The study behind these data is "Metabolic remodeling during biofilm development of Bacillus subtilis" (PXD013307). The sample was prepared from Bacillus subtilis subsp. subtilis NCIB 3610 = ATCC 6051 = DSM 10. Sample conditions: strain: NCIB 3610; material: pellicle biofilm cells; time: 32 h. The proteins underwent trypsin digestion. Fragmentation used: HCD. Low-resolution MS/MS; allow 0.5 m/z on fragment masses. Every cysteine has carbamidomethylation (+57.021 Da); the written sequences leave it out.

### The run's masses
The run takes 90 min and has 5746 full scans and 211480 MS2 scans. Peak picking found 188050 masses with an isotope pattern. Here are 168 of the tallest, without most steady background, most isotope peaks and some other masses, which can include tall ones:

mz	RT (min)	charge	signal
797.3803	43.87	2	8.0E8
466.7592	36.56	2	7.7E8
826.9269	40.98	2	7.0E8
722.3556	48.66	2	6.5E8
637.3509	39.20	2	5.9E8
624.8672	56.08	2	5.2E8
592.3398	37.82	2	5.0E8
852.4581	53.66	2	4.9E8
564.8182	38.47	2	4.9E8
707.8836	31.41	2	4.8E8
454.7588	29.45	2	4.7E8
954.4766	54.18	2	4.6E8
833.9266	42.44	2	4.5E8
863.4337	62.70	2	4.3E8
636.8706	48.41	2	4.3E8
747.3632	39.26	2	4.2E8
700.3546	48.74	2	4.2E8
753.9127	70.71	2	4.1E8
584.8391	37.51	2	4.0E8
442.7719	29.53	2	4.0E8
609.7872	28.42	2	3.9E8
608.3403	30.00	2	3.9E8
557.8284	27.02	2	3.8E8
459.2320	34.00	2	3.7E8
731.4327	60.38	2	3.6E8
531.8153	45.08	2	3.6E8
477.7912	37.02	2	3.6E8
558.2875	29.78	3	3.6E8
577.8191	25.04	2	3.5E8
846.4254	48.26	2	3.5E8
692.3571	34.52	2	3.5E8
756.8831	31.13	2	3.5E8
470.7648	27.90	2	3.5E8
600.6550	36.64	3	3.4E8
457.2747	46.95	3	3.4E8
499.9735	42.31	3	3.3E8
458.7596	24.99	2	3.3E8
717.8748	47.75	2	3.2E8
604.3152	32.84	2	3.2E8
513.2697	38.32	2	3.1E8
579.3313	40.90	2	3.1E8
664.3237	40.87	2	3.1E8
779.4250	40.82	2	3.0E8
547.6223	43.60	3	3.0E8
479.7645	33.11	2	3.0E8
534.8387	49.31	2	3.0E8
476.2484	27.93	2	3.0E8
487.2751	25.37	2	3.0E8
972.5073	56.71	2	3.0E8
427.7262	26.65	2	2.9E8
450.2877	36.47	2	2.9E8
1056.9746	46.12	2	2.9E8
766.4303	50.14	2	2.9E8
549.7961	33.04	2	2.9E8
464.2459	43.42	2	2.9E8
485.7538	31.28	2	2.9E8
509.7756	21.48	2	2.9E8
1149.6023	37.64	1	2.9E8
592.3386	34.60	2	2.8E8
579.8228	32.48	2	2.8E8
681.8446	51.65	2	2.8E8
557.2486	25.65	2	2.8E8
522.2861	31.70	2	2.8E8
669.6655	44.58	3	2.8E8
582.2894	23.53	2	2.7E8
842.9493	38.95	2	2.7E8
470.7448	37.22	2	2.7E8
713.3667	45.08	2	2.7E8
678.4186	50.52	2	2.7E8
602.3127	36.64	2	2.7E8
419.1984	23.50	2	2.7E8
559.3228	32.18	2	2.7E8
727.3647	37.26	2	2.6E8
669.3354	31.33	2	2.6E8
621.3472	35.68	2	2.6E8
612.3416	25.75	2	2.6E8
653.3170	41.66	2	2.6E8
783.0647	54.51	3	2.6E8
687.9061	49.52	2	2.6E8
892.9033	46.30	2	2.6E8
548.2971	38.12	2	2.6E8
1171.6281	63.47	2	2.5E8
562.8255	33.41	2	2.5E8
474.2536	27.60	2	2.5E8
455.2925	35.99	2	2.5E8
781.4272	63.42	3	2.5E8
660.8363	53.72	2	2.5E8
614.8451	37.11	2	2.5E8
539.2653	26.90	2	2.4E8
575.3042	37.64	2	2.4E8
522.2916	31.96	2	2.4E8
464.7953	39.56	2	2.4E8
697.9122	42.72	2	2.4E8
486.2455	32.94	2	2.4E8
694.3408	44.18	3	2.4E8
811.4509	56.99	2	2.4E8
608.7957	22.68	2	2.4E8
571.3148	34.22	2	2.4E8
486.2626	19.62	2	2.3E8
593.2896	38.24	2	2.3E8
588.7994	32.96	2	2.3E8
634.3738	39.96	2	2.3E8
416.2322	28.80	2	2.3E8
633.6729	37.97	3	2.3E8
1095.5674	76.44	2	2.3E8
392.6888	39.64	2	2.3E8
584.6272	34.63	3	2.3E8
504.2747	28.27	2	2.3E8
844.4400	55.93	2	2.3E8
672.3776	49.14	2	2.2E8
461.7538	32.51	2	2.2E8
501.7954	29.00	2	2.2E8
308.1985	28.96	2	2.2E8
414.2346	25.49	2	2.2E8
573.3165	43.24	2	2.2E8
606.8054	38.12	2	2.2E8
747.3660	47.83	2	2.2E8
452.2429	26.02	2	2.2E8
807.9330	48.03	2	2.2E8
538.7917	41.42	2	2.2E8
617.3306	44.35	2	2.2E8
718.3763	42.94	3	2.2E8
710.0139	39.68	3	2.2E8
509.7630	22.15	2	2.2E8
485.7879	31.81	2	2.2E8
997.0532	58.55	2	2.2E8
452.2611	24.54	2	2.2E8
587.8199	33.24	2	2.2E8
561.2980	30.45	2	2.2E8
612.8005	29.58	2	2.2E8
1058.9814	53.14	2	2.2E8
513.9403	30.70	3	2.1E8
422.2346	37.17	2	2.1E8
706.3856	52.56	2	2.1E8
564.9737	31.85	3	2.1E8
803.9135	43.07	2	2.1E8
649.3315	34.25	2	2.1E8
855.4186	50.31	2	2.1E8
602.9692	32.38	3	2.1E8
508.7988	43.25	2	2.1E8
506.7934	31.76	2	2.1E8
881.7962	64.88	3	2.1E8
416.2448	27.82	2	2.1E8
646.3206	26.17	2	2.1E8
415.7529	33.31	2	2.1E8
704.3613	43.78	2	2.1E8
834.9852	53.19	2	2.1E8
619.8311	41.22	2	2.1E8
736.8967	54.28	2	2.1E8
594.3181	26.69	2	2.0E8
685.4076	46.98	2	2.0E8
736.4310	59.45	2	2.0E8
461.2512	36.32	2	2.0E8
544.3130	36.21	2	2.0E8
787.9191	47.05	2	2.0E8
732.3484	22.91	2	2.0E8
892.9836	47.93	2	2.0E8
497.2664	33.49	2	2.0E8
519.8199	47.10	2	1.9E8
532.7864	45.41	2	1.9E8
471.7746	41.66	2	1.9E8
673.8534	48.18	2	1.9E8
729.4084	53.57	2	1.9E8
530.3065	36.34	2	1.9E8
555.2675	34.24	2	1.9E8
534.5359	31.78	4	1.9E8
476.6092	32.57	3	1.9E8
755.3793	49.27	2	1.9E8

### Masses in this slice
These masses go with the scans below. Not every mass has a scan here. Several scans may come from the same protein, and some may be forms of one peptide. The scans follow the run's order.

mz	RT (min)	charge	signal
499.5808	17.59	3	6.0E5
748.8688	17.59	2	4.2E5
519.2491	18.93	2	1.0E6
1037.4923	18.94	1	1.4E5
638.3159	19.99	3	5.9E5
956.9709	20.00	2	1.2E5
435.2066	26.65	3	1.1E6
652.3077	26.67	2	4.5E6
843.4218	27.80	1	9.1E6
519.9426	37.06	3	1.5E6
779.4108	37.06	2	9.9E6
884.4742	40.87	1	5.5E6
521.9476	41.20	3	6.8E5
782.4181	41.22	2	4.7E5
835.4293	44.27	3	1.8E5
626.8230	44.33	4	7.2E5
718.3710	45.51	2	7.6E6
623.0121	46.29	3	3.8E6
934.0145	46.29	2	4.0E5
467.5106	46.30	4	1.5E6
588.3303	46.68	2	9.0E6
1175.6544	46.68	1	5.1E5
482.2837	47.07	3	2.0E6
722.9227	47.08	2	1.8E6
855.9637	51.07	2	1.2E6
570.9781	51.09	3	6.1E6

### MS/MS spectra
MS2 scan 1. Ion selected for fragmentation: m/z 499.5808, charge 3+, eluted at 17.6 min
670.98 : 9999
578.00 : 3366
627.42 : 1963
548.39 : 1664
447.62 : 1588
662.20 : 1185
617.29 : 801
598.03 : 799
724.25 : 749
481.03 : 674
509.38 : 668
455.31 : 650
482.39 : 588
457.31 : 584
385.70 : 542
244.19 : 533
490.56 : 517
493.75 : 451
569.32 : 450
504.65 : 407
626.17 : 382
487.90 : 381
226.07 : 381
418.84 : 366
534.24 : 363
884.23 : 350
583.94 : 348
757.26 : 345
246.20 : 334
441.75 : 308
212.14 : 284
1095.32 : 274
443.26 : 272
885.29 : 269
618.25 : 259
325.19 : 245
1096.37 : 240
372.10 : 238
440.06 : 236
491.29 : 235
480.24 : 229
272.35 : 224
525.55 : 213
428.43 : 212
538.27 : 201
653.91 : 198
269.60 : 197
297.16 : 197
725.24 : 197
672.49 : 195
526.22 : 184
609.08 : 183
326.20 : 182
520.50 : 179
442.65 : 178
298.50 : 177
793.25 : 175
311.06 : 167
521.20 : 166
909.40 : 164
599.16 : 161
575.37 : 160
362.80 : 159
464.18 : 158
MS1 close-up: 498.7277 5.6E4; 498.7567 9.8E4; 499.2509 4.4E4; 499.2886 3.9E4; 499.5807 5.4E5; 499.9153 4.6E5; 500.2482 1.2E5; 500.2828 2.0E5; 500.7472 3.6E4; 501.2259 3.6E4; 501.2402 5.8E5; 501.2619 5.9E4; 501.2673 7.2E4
Rank 1: GVSVHREDCPNVK (prob. 0.99)
Ion assignments: 246.20 = y2 | 457.31 = y4 | 617.29 = y5 | 509.38 = y8^2 | 578.00 = y9^2 | 627.42 = y10^2 | 670.98 = y11^2 | 447.62 = y11^3 | 244.19 = b3 | 480.24 = b5 | 226.07 = b3-H2O | 325.19 = b4-H2O | 662.20 = y11-H2O^2 or y11-NH3^2 | 618.25 = y5+i

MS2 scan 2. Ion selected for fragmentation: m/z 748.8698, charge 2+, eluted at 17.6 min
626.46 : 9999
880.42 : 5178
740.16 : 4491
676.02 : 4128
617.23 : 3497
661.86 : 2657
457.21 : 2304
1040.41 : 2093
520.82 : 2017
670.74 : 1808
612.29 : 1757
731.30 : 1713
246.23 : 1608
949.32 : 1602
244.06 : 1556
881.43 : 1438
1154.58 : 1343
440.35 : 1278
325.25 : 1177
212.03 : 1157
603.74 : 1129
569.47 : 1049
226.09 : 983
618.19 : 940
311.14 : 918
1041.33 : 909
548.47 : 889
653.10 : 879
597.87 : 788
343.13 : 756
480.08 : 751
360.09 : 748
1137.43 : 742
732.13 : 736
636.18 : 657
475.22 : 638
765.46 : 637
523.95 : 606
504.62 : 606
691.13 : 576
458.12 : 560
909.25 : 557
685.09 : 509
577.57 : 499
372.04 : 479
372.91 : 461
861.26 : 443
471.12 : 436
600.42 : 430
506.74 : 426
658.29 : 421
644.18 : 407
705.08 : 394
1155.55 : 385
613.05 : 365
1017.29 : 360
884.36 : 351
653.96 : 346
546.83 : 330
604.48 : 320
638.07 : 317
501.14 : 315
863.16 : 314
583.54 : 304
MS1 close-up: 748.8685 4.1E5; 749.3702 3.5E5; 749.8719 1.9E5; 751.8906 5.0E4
The same neutral mass as scan 1, at another charge and at about the same time. Shared peaks include that scan's b3, b5, y2, y4, y5 and y11^2.
Rank 1: GVSVHREDCPNVK (prob. 0.99)
Ion assignments: 246.23 = y2 | 360.09 = y3 | 457.21 = y4 | 617.23 = y5 | 861.26 = y7 | 1154.58 = y9 | 670.74 = y11^2 | 244.06 = b3 | 480.08 = b5 | 636.18 = b6 | 765.46 = b7 | 880.42 = b8 | 1040.41 = b9 | 520.82 = b9^2 | 626.46 = b11^2 | 676.02 = b12^2 | 661.86 = y11-H2O^2 | 226.09 = b3-H2O | 325.25 = b4-H2O | 740.16 = p-H2O^2 | 458.12 = y4+i | 618.19 = y5+i | 881.43 = b8+i | 1041.33 = b9+i | 1155.55 = y9+i

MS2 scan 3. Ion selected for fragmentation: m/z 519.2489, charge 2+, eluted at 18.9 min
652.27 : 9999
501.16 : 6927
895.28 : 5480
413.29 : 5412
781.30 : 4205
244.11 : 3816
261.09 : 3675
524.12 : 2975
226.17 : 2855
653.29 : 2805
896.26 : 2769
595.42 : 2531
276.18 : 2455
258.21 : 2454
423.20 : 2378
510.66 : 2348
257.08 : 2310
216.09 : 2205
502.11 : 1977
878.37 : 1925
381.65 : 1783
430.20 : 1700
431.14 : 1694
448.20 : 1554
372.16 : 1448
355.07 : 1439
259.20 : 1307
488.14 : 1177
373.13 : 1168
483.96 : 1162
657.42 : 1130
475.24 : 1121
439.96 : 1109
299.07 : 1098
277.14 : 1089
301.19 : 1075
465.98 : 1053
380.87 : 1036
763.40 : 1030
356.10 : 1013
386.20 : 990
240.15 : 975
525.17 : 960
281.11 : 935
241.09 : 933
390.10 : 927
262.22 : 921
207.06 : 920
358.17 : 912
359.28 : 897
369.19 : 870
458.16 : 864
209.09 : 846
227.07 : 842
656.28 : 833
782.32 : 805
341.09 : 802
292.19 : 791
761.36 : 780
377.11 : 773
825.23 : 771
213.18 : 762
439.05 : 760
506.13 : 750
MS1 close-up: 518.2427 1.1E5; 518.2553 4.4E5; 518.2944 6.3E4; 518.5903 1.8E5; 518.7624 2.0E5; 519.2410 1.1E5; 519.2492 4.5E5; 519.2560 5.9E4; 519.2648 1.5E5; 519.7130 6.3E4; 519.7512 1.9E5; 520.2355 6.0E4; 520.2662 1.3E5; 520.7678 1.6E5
Rank 1: AANEGATFEK (prob. 0.99)
Ion assignments: 276.18 = y2 | 423.20 = y3 | 524.12 = y4 | 595.42 = y5 | 652.27 = y6 | 781.30 = y7 | 895.28 = y8 | 448.20 = y8^2 | 257.08 = b3 | 386.20 = b4 | 506.13 = y4-H2O | 439.05 = y8-H2O^2 | 240.15 = b3-NH3 | 369.19 = b4-NH3 | 358.17 = a4 | 525.17 = y4+i | 653.29 = y6+i | 782.32 = y7+i | 896.26 = y8+i

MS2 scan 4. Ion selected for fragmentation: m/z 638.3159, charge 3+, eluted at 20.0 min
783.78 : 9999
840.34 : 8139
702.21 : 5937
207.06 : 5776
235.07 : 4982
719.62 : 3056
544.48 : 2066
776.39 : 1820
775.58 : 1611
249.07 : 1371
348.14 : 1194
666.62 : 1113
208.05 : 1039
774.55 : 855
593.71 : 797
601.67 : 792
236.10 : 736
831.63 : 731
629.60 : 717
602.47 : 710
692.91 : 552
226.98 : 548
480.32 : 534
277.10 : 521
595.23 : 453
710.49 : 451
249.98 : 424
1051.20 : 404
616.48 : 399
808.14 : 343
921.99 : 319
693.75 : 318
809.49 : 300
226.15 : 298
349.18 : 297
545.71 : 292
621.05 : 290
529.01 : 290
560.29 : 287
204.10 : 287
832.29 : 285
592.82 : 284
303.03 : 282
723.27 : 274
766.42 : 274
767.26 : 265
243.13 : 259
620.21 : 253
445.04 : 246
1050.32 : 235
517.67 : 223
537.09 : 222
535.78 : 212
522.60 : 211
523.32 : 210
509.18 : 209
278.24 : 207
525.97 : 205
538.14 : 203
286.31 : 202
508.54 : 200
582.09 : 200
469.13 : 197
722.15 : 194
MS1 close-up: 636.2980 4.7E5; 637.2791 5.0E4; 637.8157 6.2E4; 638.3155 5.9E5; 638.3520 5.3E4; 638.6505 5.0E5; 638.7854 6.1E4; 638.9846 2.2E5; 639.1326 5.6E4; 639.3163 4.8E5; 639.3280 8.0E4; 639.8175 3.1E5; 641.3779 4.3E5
Rank 1: AYLYAEDAHREQYRK (prob. 0.99)
Ion assignments: 723.27 = y5 | 544.48 = y8^2 | 666.62 = y10^2 | 702.21 = y11^2 | 783.78 = y12^2 | 840.34 = y13^2 | 235.07 = b2 | 348.14 = b3 | 774.55 = y12-H2O^2 | 207.06 = a2

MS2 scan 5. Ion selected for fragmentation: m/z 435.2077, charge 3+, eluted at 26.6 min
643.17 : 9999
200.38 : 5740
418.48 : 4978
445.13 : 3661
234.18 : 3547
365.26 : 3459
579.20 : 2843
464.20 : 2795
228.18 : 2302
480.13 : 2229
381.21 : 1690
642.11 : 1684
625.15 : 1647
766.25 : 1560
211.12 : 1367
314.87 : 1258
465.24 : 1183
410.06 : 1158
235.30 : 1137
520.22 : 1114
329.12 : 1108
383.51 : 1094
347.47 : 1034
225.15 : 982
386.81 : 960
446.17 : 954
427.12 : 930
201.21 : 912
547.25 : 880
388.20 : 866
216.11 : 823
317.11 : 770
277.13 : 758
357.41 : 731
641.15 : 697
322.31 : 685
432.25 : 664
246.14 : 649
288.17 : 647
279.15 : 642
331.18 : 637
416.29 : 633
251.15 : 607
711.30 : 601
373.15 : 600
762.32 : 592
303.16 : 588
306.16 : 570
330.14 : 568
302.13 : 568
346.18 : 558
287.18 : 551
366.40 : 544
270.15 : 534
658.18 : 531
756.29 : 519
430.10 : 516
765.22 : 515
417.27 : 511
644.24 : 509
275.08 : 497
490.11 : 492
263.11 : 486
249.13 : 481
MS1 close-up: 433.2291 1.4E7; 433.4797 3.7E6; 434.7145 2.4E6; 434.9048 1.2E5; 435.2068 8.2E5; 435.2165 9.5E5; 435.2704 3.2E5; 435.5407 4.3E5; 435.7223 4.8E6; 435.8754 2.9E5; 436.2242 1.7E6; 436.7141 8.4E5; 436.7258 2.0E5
Rank 1: HSYGPSQDWVK (prob. 0.99)
Ion assignments: 246.14 = y2 | 432.25 = y3 | 547.25 = y4 | 762.32 = y6 | 225.15 = b2 | 388.20 = b3 | 445.13 = b4 | 579.20 = b10^2 | 228.18 = y2-H2O | 427.12 = b4-H2O | 446.17 = b4+i

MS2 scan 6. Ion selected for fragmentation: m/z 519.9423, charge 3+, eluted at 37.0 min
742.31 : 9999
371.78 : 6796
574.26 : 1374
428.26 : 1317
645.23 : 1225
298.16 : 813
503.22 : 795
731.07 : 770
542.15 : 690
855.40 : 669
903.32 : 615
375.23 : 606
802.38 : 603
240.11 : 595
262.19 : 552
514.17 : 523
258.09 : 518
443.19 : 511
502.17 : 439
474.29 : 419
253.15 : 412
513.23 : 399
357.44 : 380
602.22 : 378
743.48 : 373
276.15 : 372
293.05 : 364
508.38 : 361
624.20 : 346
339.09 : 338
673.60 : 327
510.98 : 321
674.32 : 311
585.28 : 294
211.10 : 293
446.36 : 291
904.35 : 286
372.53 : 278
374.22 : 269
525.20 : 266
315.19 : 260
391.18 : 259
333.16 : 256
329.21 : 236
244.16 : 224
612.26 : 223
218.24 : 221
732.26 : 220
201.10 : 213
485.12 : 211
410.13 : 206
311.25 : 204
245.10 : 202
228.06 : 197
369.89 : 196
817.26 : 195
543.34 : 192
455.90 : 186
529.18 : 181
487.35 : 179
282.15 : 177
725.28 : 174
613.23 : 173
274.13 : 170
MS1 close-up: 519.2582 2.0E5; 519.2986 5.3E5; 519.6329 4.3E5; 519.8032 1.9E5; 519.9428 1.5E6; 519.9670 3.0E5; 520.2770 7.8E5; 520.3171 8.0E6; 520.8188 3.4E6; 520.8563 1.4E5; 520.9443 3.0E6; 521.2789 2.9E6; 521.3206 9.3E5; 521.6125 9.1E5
Rank 1: ANEQVLTAEQVIDK (prob. 0.99)
Ion assignments: 262.19 = y2 | 375.23 = y3 | 474.29 = y4 | 602.22 = y5 | 802.38 = y7 | 903.32 = y8 | 315.19 = b3 | 443.19 = b4 | 542.15 = b5 | 298.16 = b3-NH3 | 543.34 = b5+i | 904.35 = y8+i

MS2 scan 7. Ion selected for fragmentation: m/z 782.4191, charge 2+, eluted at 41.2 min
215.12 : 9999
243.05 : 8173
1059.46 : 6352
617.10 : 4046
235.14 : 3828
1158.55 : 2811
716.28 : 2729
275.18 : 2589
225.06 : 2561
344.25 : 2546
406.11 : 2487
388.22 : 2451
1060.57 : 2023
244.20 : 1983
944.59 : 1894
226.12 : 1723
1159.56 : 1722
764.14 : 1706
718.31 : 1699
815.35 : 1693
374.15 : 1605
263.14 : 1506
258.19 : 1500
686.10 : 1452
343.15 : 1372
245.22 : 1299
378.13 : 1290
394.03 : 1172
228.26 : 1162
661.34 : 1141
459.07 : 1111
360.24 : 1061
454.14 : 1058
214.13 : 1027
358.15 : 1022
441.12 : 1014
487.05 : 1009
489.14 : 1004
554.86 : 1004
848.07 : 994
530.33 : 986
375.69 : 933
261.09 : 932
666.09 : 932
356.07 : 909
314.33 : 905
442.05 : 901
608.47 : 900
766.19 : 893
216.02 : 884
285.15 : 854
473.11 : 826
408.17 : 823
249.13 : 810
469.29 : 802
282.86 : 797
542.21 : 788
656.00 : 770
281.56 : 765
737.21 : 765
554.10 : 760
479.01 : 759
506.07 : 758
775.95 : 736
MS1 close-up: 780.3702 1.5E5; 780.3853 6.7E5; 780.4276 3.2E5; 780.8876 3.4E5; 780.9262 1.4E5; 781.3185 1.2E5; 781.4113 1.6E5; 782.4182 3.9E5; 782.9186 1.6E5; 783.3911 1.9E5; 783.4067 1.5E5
Rank 1: ELYVDEVVNEVKK (prob. 0.99)
Ion assignments: 275.18 = y2 | 374.15 = y3 | 617.10 = y5 | 716.28 = y6 | 815.35 = y7 | 408.17 = y7^2 | 944.59 = y8 | 1059.46 = y9 | 530.33 = y9^2 | 1158.55 = y10 | 661.34 = y11^2 | 243.05 = b2 | 406.11 = b3 | 225.06 = b2-H2O | 215.12 = a2 | 378.13 = a3 | 1060.57 = y9+i | 1159.56 = y10+i

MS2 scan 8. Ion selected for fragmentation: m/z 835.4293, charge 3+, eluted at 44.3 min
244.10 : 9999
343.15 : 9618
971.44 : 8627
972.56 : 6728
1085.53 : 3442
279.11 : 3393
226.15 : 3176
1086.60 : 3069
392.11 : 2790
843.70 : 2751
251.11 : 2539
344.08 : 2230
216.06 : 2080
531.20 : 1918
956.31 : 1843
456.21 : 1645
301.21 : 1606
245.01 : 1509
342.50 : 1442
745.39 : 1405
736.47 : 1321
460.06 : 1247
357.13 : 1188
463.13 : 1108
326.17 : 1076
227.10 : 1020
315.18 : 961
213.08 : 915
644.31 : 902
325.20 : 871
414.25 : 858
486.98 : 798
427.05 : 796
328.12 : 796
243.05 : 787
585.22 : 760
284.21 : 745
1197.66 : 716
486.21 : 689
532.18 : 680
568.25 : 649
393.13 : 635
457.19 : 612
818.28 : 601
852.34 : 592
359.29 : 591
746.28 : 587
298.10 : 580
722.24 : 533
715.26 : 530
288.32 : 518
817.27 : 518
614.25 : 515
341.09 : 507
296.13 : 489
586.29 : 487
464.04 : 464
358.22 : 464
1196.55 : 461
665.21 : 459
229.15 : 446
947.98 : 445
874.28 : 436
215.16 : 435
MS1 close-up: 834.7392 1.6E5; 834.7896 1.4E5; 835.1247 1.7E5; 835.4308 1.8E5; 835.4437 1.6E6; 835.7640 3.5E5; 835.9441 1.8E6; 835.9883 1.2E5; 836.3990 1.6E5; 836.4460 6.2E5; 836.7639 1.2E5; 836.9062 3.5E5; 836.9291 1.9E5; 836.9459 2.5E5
Rank 1: DYIAMPKPNMYQSLHTTVIGPK (prob. 0.99)
Ion assignments: 244.10 = y2 | 301.21 = y3 | 414.25 = y4 | 614.25 = y6 | 715.26 = y7 | 852.34 = y8 | 843.70 = y15^2 | 956.31 = y17^2 | 279.11 = b2 | 392.11 = b3 | 463.13 = b4 | 226.15 = y2-H2O | 284.21 = y3-NH3 | 251.11 = a2 | 393.13 = b3+i | 464.04 = b4+i

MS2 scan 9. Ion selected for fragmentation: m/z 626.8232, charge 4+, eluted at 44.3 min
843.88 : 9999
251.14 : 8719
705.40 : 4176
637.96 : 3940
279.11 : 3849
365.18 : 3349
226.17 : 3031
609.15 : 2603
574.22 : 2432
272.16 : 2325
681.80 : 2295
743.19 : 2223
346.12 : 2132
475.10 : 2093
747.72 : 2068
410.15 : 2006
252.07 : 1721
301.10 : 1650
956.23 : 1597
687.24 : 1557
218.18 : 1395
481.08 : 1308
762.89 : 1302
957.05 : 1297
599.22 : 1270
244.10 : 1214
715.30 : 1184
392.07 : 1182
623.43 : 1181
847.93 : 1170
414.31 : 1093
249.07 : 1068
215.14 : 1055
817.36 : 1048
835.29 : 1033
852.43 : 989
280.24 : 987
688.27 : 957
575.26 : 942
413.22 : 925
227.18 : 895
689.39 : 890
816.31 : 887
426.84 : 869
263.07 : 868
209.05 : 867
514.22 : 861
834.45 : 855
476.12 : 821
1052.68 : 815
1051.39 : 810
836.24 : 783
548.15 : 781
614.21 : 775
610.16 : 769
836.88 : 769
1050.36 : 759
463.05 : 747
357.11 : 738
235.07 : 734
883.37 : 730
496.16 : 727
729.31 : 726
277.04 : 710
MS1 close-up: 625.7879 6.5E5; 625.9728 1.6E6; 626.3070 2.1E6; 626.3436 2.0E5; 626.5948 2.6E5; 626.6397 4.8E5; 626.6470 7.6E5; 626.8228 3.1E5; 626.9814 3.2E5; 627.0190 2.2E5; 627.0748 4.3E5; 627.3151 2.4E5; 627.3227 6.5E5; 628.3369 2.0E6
The same neutral mass as scan 8, at another charge and at about the same time. The peaks in common include scan 8's y2, y3, y4, y6, y7, y8, y15^2 and y17^2.
Rank 1: DYIAMPKPNMYQSLHTTVIGPK (prob. 0.99)
Ion assignments: 244.10 = y2 | 301.10 = y3 | 414.31 = y4 | 614.21 = y6 | 715.30 = y7 | 852.43 = y8 | 426.84 = y8^2 | 1052.68 = y10 | 843.88 = y15^2 | 956.23 = y17^2 | 637.96 = y17^3 | 705.40 = y19^3 | 279.11 = b2 | 392.07 = b3 | 463.05 = b4 | 410.15 = b7^2 | 226.17 = y2-H2O | 251.14 = a2 | 834.45 = y8-H2O or y15-H2O^2

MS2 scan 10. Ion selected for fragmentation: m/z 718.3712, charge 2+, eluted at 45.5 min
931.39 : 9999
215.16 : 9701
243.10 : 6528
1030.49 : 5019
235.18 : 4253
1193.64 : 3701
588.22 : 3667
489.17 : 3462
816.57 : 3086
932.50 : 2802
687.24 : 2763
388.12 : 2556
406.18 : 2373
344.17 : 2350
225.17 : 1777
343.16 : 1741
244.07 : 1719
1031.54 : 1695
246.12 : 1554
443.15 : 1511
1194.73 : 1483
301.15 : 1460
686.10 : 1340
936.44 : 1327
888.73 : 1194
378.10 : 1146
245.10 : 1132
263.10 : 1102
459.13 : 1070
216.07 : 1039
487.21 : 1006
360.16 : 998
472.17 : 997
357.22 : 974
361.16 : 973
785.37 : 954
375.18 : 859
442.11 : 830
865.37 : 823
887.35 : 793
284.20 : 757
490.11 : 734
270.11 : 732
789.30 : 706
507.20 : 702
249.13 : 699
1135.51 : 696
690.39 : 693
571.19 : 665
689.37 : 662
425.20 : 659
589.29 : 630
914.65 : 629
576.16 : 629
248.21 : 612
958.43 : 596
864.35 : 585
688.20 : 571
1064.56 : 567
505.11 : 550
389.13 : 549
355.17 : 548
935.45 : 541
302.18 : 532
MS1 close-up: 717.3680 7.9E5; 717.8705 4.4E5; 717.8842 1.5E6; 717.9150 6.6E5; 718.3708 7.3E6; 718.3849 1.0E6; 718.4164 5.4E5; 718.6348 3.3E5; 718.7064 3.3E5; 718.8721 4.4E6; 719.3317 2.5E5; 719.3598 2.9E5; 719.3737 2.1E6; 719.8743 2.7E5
Relative to scan 7, the neutral mass is about 128.10 Da lighter. The peaks in common include that scan's b2 and b3. Moved by the same mass, divided by the ion's charge: scan 7's y3 to 246.12 (y2 here), y5 to 489.17 (y4 here), y6 to 588.22 (y5 here), y7 to 687.24 (y6 here), y7^2 to 344.17 (y6^2 here).
Rank 1: ELYVDEVVNEVK (prob. 0.99)
Ion assignments: 246.12 = y2 | 375.18 = y3 | 489.17 = y4 | 588.22 = y5 | 687.24 = y6 | 344.17 = y6^2 | 816.57 = y7 | 931.39 = y8 | 1030.49 = y9 | 1193.64 = y10 | 243.10 = b2 | 406.18 = b3 | 505.11 = b4 | 357.22 = y3-H2O | 472.17 = y4-NH3 | 571.19 = y5-NH3 | 225.17 = b2-H2O | 388.12 = b3-H2O | 487.21 = b4-H2O | 215.16 = a2 | 378.10 = a3 | 490.11 = y4+i | 589.29 = y5+i | 688.20 = y6+i | 932.50 = y8+i | 1031.54 = y9+i | 1194.73 = y10+i

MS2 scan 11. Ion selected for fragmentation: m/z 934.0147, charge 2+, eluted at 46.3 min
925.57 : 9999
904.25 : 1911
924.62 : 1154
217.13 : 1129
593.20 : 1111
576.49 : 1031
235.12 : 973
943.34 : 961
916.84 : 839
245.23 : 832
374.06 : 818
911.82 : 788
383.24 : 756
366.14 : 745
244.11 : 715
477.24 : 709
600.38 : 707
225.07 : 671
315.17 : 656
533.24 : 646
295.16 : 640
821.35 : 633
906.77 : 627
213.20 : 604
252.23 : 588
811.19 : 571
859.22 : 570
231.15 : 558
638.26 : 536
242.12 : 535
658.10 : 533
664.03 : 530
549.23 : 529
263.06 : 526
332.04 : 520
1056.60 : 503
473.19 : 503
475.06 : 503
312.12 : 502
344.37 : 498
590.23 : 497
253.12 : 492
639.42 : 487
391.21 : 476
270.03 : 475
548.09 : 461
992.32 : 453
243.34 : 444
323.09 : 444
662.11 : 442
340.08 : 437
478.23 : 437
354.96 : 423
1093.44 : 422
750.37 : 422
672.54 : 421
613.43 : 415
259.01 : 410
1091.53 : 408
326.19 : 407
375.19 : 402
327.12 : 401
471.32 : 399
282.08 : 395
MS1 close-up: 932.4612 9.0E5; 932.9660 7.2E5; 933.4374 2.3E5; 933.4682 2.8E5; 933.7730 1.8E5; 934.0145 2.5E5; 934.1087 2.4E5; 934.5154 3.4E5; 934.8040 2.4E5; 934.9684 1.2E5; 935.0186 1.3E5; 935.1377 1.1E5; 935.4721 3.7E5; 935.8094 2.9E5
Rank 1: RISNETLEIFAPLAHR (prob. 0.99)
Ion assignments: 312.12 = y2 | 383.24 = y3 | 593.20 = y5 | 924.62 = y8 | 471.32 = b4 | 600.38 = b5 | 943.34 = b8 | 1056.60 = b9 | 295.16 = y2-NH3 | 576.49 = y5-NH3 | 252.23 = b2-H2O | 340.08 = b3-NH3 | 242.12 = a2

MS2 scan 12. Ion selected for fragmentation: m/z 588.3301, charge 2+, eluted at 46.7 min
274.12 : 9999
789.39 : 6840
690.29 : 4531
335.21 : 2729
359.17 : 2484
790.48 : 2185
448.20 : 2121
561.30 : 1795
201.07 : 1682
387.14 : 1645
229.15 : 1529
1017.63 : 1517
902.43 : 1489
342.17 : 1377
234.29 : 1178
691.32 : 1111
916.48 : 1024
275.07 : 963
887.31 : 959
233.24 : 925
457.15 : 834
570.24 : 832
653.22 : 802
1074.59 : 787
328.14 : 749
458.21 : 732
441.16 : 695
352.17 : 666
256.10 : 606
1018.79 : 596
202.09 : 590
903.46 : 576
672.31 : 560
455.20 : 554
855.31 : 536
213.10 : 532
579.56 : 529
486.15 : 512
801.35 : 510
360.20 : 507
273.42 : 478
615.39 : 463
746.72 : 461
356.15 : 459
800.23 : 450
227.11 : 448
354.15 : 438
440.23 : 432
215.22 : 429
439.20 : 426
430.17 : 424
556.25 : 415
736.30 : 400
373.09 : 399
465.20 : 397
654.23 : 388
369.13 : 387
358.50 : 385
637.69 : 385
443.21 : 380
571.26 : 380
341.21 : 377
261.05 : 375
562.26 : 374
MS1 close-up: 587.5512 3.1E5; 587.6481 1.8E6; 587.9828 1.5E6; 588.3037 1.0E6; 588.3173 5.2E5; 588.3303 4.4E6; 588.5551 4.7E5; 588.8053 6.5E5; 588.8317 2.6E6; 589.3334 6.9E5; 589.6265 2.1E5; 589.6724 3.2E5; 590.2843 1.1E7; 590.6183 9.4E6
Rank 1: TGDIVEILTSK (prob. 0.99)
Ion assignments: 234.29 = y2 | 335.21 = y3 | 448.20 = y4 | 561.30 = y5 | 690.29 = y6 | 789.39 = y7 | 902.43 = y8 | 1017.63 = y9 | 1074.59 = y10 | 274.12 = b3 | 387.14 = b4 | 486.15 = b5 | 615.39 = b6 | 430.17 = y4-H2O | 672.31 = y6-H2O | 256.10 = b3-H2O | 369.13 = b4-H2O | 359.17 = a4 | 562.26 = y5+i | 691.32 = y6+i | 790.48 = y7+i | 903.46 = y8+i | 1018.79 = y9+i

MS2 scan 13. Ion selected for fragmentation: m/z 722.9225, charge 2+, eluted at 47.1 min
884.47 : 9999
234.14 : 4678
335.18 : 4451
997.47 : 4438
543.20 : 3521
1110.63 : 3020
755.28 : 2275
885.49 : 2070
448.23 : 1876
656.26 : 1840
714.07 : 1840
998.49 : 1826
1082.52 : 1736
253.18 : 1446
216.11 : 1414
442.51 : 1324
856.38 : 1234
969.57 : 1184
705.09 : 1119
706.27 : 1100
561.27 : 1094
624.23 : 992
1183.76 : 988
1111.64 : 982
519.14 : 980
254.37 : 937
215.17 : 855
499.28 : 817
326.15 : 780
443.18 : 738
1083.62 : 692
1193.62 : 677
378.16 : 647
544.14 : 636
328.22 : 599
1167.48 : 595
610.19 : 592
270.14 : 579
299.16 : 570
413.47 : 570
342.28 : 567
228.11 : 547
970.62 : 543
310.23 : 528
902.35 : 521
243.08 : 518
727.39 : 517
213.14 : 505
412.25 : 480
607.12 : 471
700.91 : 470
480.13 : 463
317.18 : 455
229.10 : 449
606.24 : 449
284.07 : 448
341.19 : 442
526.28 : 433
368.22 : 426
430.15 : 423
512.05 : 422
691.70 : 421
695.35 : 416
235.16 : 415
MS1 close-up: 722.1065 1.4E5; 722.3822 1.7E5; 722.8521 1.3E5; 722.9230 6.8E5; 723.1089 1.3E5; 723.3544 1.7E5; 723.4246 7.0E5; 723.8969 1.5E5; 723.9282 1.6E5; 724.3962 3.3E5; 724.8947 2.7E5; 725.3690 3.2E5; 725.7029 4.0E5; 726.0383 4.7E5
Compared with scan 12, the neutral mass is about 269.18 Da heavier. The peaks in common include that scan's y2, y3, y4 and y5. Moved by the same mass: that scan's b3 to 543.20 (b5 here), b4 to 656.26 (b6 here), b5 to 755.28 (b7 here), b6 to 884.47 (b8 here).
Rank 1: LRTGDIVEILTSK (prob. 0.99)
Ion assignments: 234.14 = y2 | 335.18 = y3 | 448.23 = y4 | 561.27 = y5 | 270.14 = b2 | 543.20 = b5 | 656.26 = b6 | 755.28 = b7 | 884.47 = b8 | 997.47 = b9 | 499.28 = b9^2 | 1110.63 = b10 | 216.11 = y2-H2O | 317.18 = y3-H2O | 430.15 = y4-H2O | 253.18 = b2-NH3 | 526.28 = b5-NH3 | 1193.62 = b11-H2O | 727.39 = a7 | 856.38 = a8 | 714.07 = p-H2O^2 | 544.14 = b5+i | 998.49 = b9+i | 1111.64 = b10+i

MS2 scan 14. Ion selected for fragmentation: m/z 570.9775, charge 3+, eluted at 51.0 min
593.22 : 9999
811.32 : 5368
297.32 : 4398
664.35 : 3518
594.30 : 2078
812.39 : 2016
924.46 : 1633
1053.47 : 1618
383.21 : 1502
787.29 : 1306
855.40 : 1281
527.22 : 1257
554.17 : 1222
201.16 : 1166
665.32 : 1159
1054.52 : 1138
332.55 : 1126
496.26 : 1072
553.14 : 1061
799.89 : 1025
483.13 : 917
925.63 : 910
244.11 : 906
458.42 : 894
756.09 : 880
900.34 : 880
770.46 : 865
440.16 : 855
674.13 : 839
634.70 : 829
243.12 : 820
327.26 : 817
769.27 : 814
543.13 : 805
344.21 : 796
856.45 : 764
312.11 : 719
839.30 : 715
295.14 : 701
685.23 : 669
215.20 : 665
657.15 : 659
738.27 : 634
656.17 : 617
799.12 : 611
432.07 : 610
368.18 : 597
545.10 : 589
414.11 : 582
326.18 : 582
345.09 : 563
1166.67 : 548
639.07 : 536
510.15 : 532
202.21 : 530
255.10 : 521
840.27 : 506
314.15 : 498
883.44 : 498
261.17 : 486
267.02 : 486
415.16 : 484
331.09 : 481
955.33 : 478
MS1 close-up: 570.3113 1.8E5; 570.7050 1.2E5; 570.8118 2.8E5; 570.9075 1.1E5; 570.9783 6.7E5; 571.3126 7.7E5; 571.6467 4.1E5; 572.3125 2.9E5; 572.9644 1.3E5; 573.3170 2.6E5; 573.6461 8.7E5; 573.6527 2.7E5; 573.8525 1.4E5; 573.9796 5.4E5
Against scan 11, this peptide measures about 156.10 Da lighter. Recurring here: that scan's y2, y3, y5 and y8. Shifted by that mass: scan 11's b8 to 787.29 (b7 here), b9 to 900.34 (b8 here).
Rank 1: ISNETLEIFAPLAHR (prob. 0.99)
Ion assignments: 312.11 = y2 | 383.21 = y3 | 496.26 = y4 | 593.22 = y5 | 297.32 = y5^2 | 664.35 = y6 | 332.55 = y6^2 | 811.32 = y7 | 924.46 = y8 | 1053.47 = y9 | 1166.67 = y10 | 634.70 = y11^2 | 756.09 = y13^2 | 799.89 = y14^2 | 201.16 = b2 | 545.10 = b5 | 787.29 = b7 | 900.34 = b8 | 295.14 = y2-NH3 | 527.22 = y9^2 or b5-H2O | 769.27 = b7-H2O or b14^2 | 594.30 = y5+i | 665.32 = y6+i | 812.39 = y7+i | 925.63 = y8+i | 1054.52 = y9+i

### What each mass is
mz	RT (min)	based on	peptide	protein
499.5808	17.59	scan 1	GVSVHREDCPNVK	relA
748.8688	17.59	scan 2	GVSVHREDCPNVK	relA
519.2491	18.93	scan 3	AANEGATFEK	relA
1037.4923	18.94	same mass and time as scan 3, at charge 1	AANEGATFEK	relA
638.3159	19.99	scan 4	AYLYAEDAHREQYRK	relA
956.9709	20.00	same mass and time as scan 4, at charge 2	AYLYAEDAHREQYRK	relA
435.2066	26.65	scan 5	HSYGPSQDWVK	relA
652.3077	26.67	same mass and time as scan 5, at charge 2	HSYGPSQDWVK	relA
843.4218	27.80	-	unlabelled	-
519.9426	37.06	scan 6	ANEQVLTAEQVIDK	relA
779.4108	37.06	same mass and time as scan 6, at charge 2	ANEQVLTAEQVIDK	relA
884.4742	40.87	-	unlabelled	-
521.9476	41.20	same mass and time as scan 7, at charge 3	ELYVDEVVNEVKK	relA
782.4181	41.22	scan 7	ELYVDEVVNEVKK	relA
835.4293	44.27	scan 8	DYIAMPKPNMYQSLHTTVIGPK	relA
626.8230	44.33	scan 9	DYIAMPKPNMYQSLHTTVIGPK	relA
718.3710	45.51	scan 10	ELYVDEVVNEVK	relA
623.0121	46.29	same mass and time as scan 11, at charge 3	RISNETLEIFAPLAHR	relA
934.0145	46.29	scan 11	RISNETLEIFAPLAHR	relA
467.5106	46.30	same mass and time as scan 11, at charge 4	RISNETLEIFAPLAHR	relA
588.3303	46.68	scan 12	TGDIVEILTSK	relA
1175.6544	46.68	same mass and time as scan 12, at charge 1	TGDIVEILTSK	relA
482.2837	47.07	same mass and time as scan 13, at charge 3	LRTGDIVEILTSK	relA
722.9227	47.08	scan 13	LRTGDIVEILTSK	relA
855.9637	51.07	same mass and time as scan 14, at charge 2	ISNETLEIFAPLAHR	relA
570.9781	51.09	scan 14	ISNETLEIFAPLAHR	relA

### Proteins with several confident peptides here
- Scans 1, 2, 3, 4, 5, 6, 7, 8, 9, 10, 11, 12, 13 and 14: 12 peptides of GTP pyrophosphokinase (relA, O54408). These scans cover residues 2-15, 31-45, 162-177, 215-227, 298-319, 351-360, 443-466 and 620-632 of its 734 residues.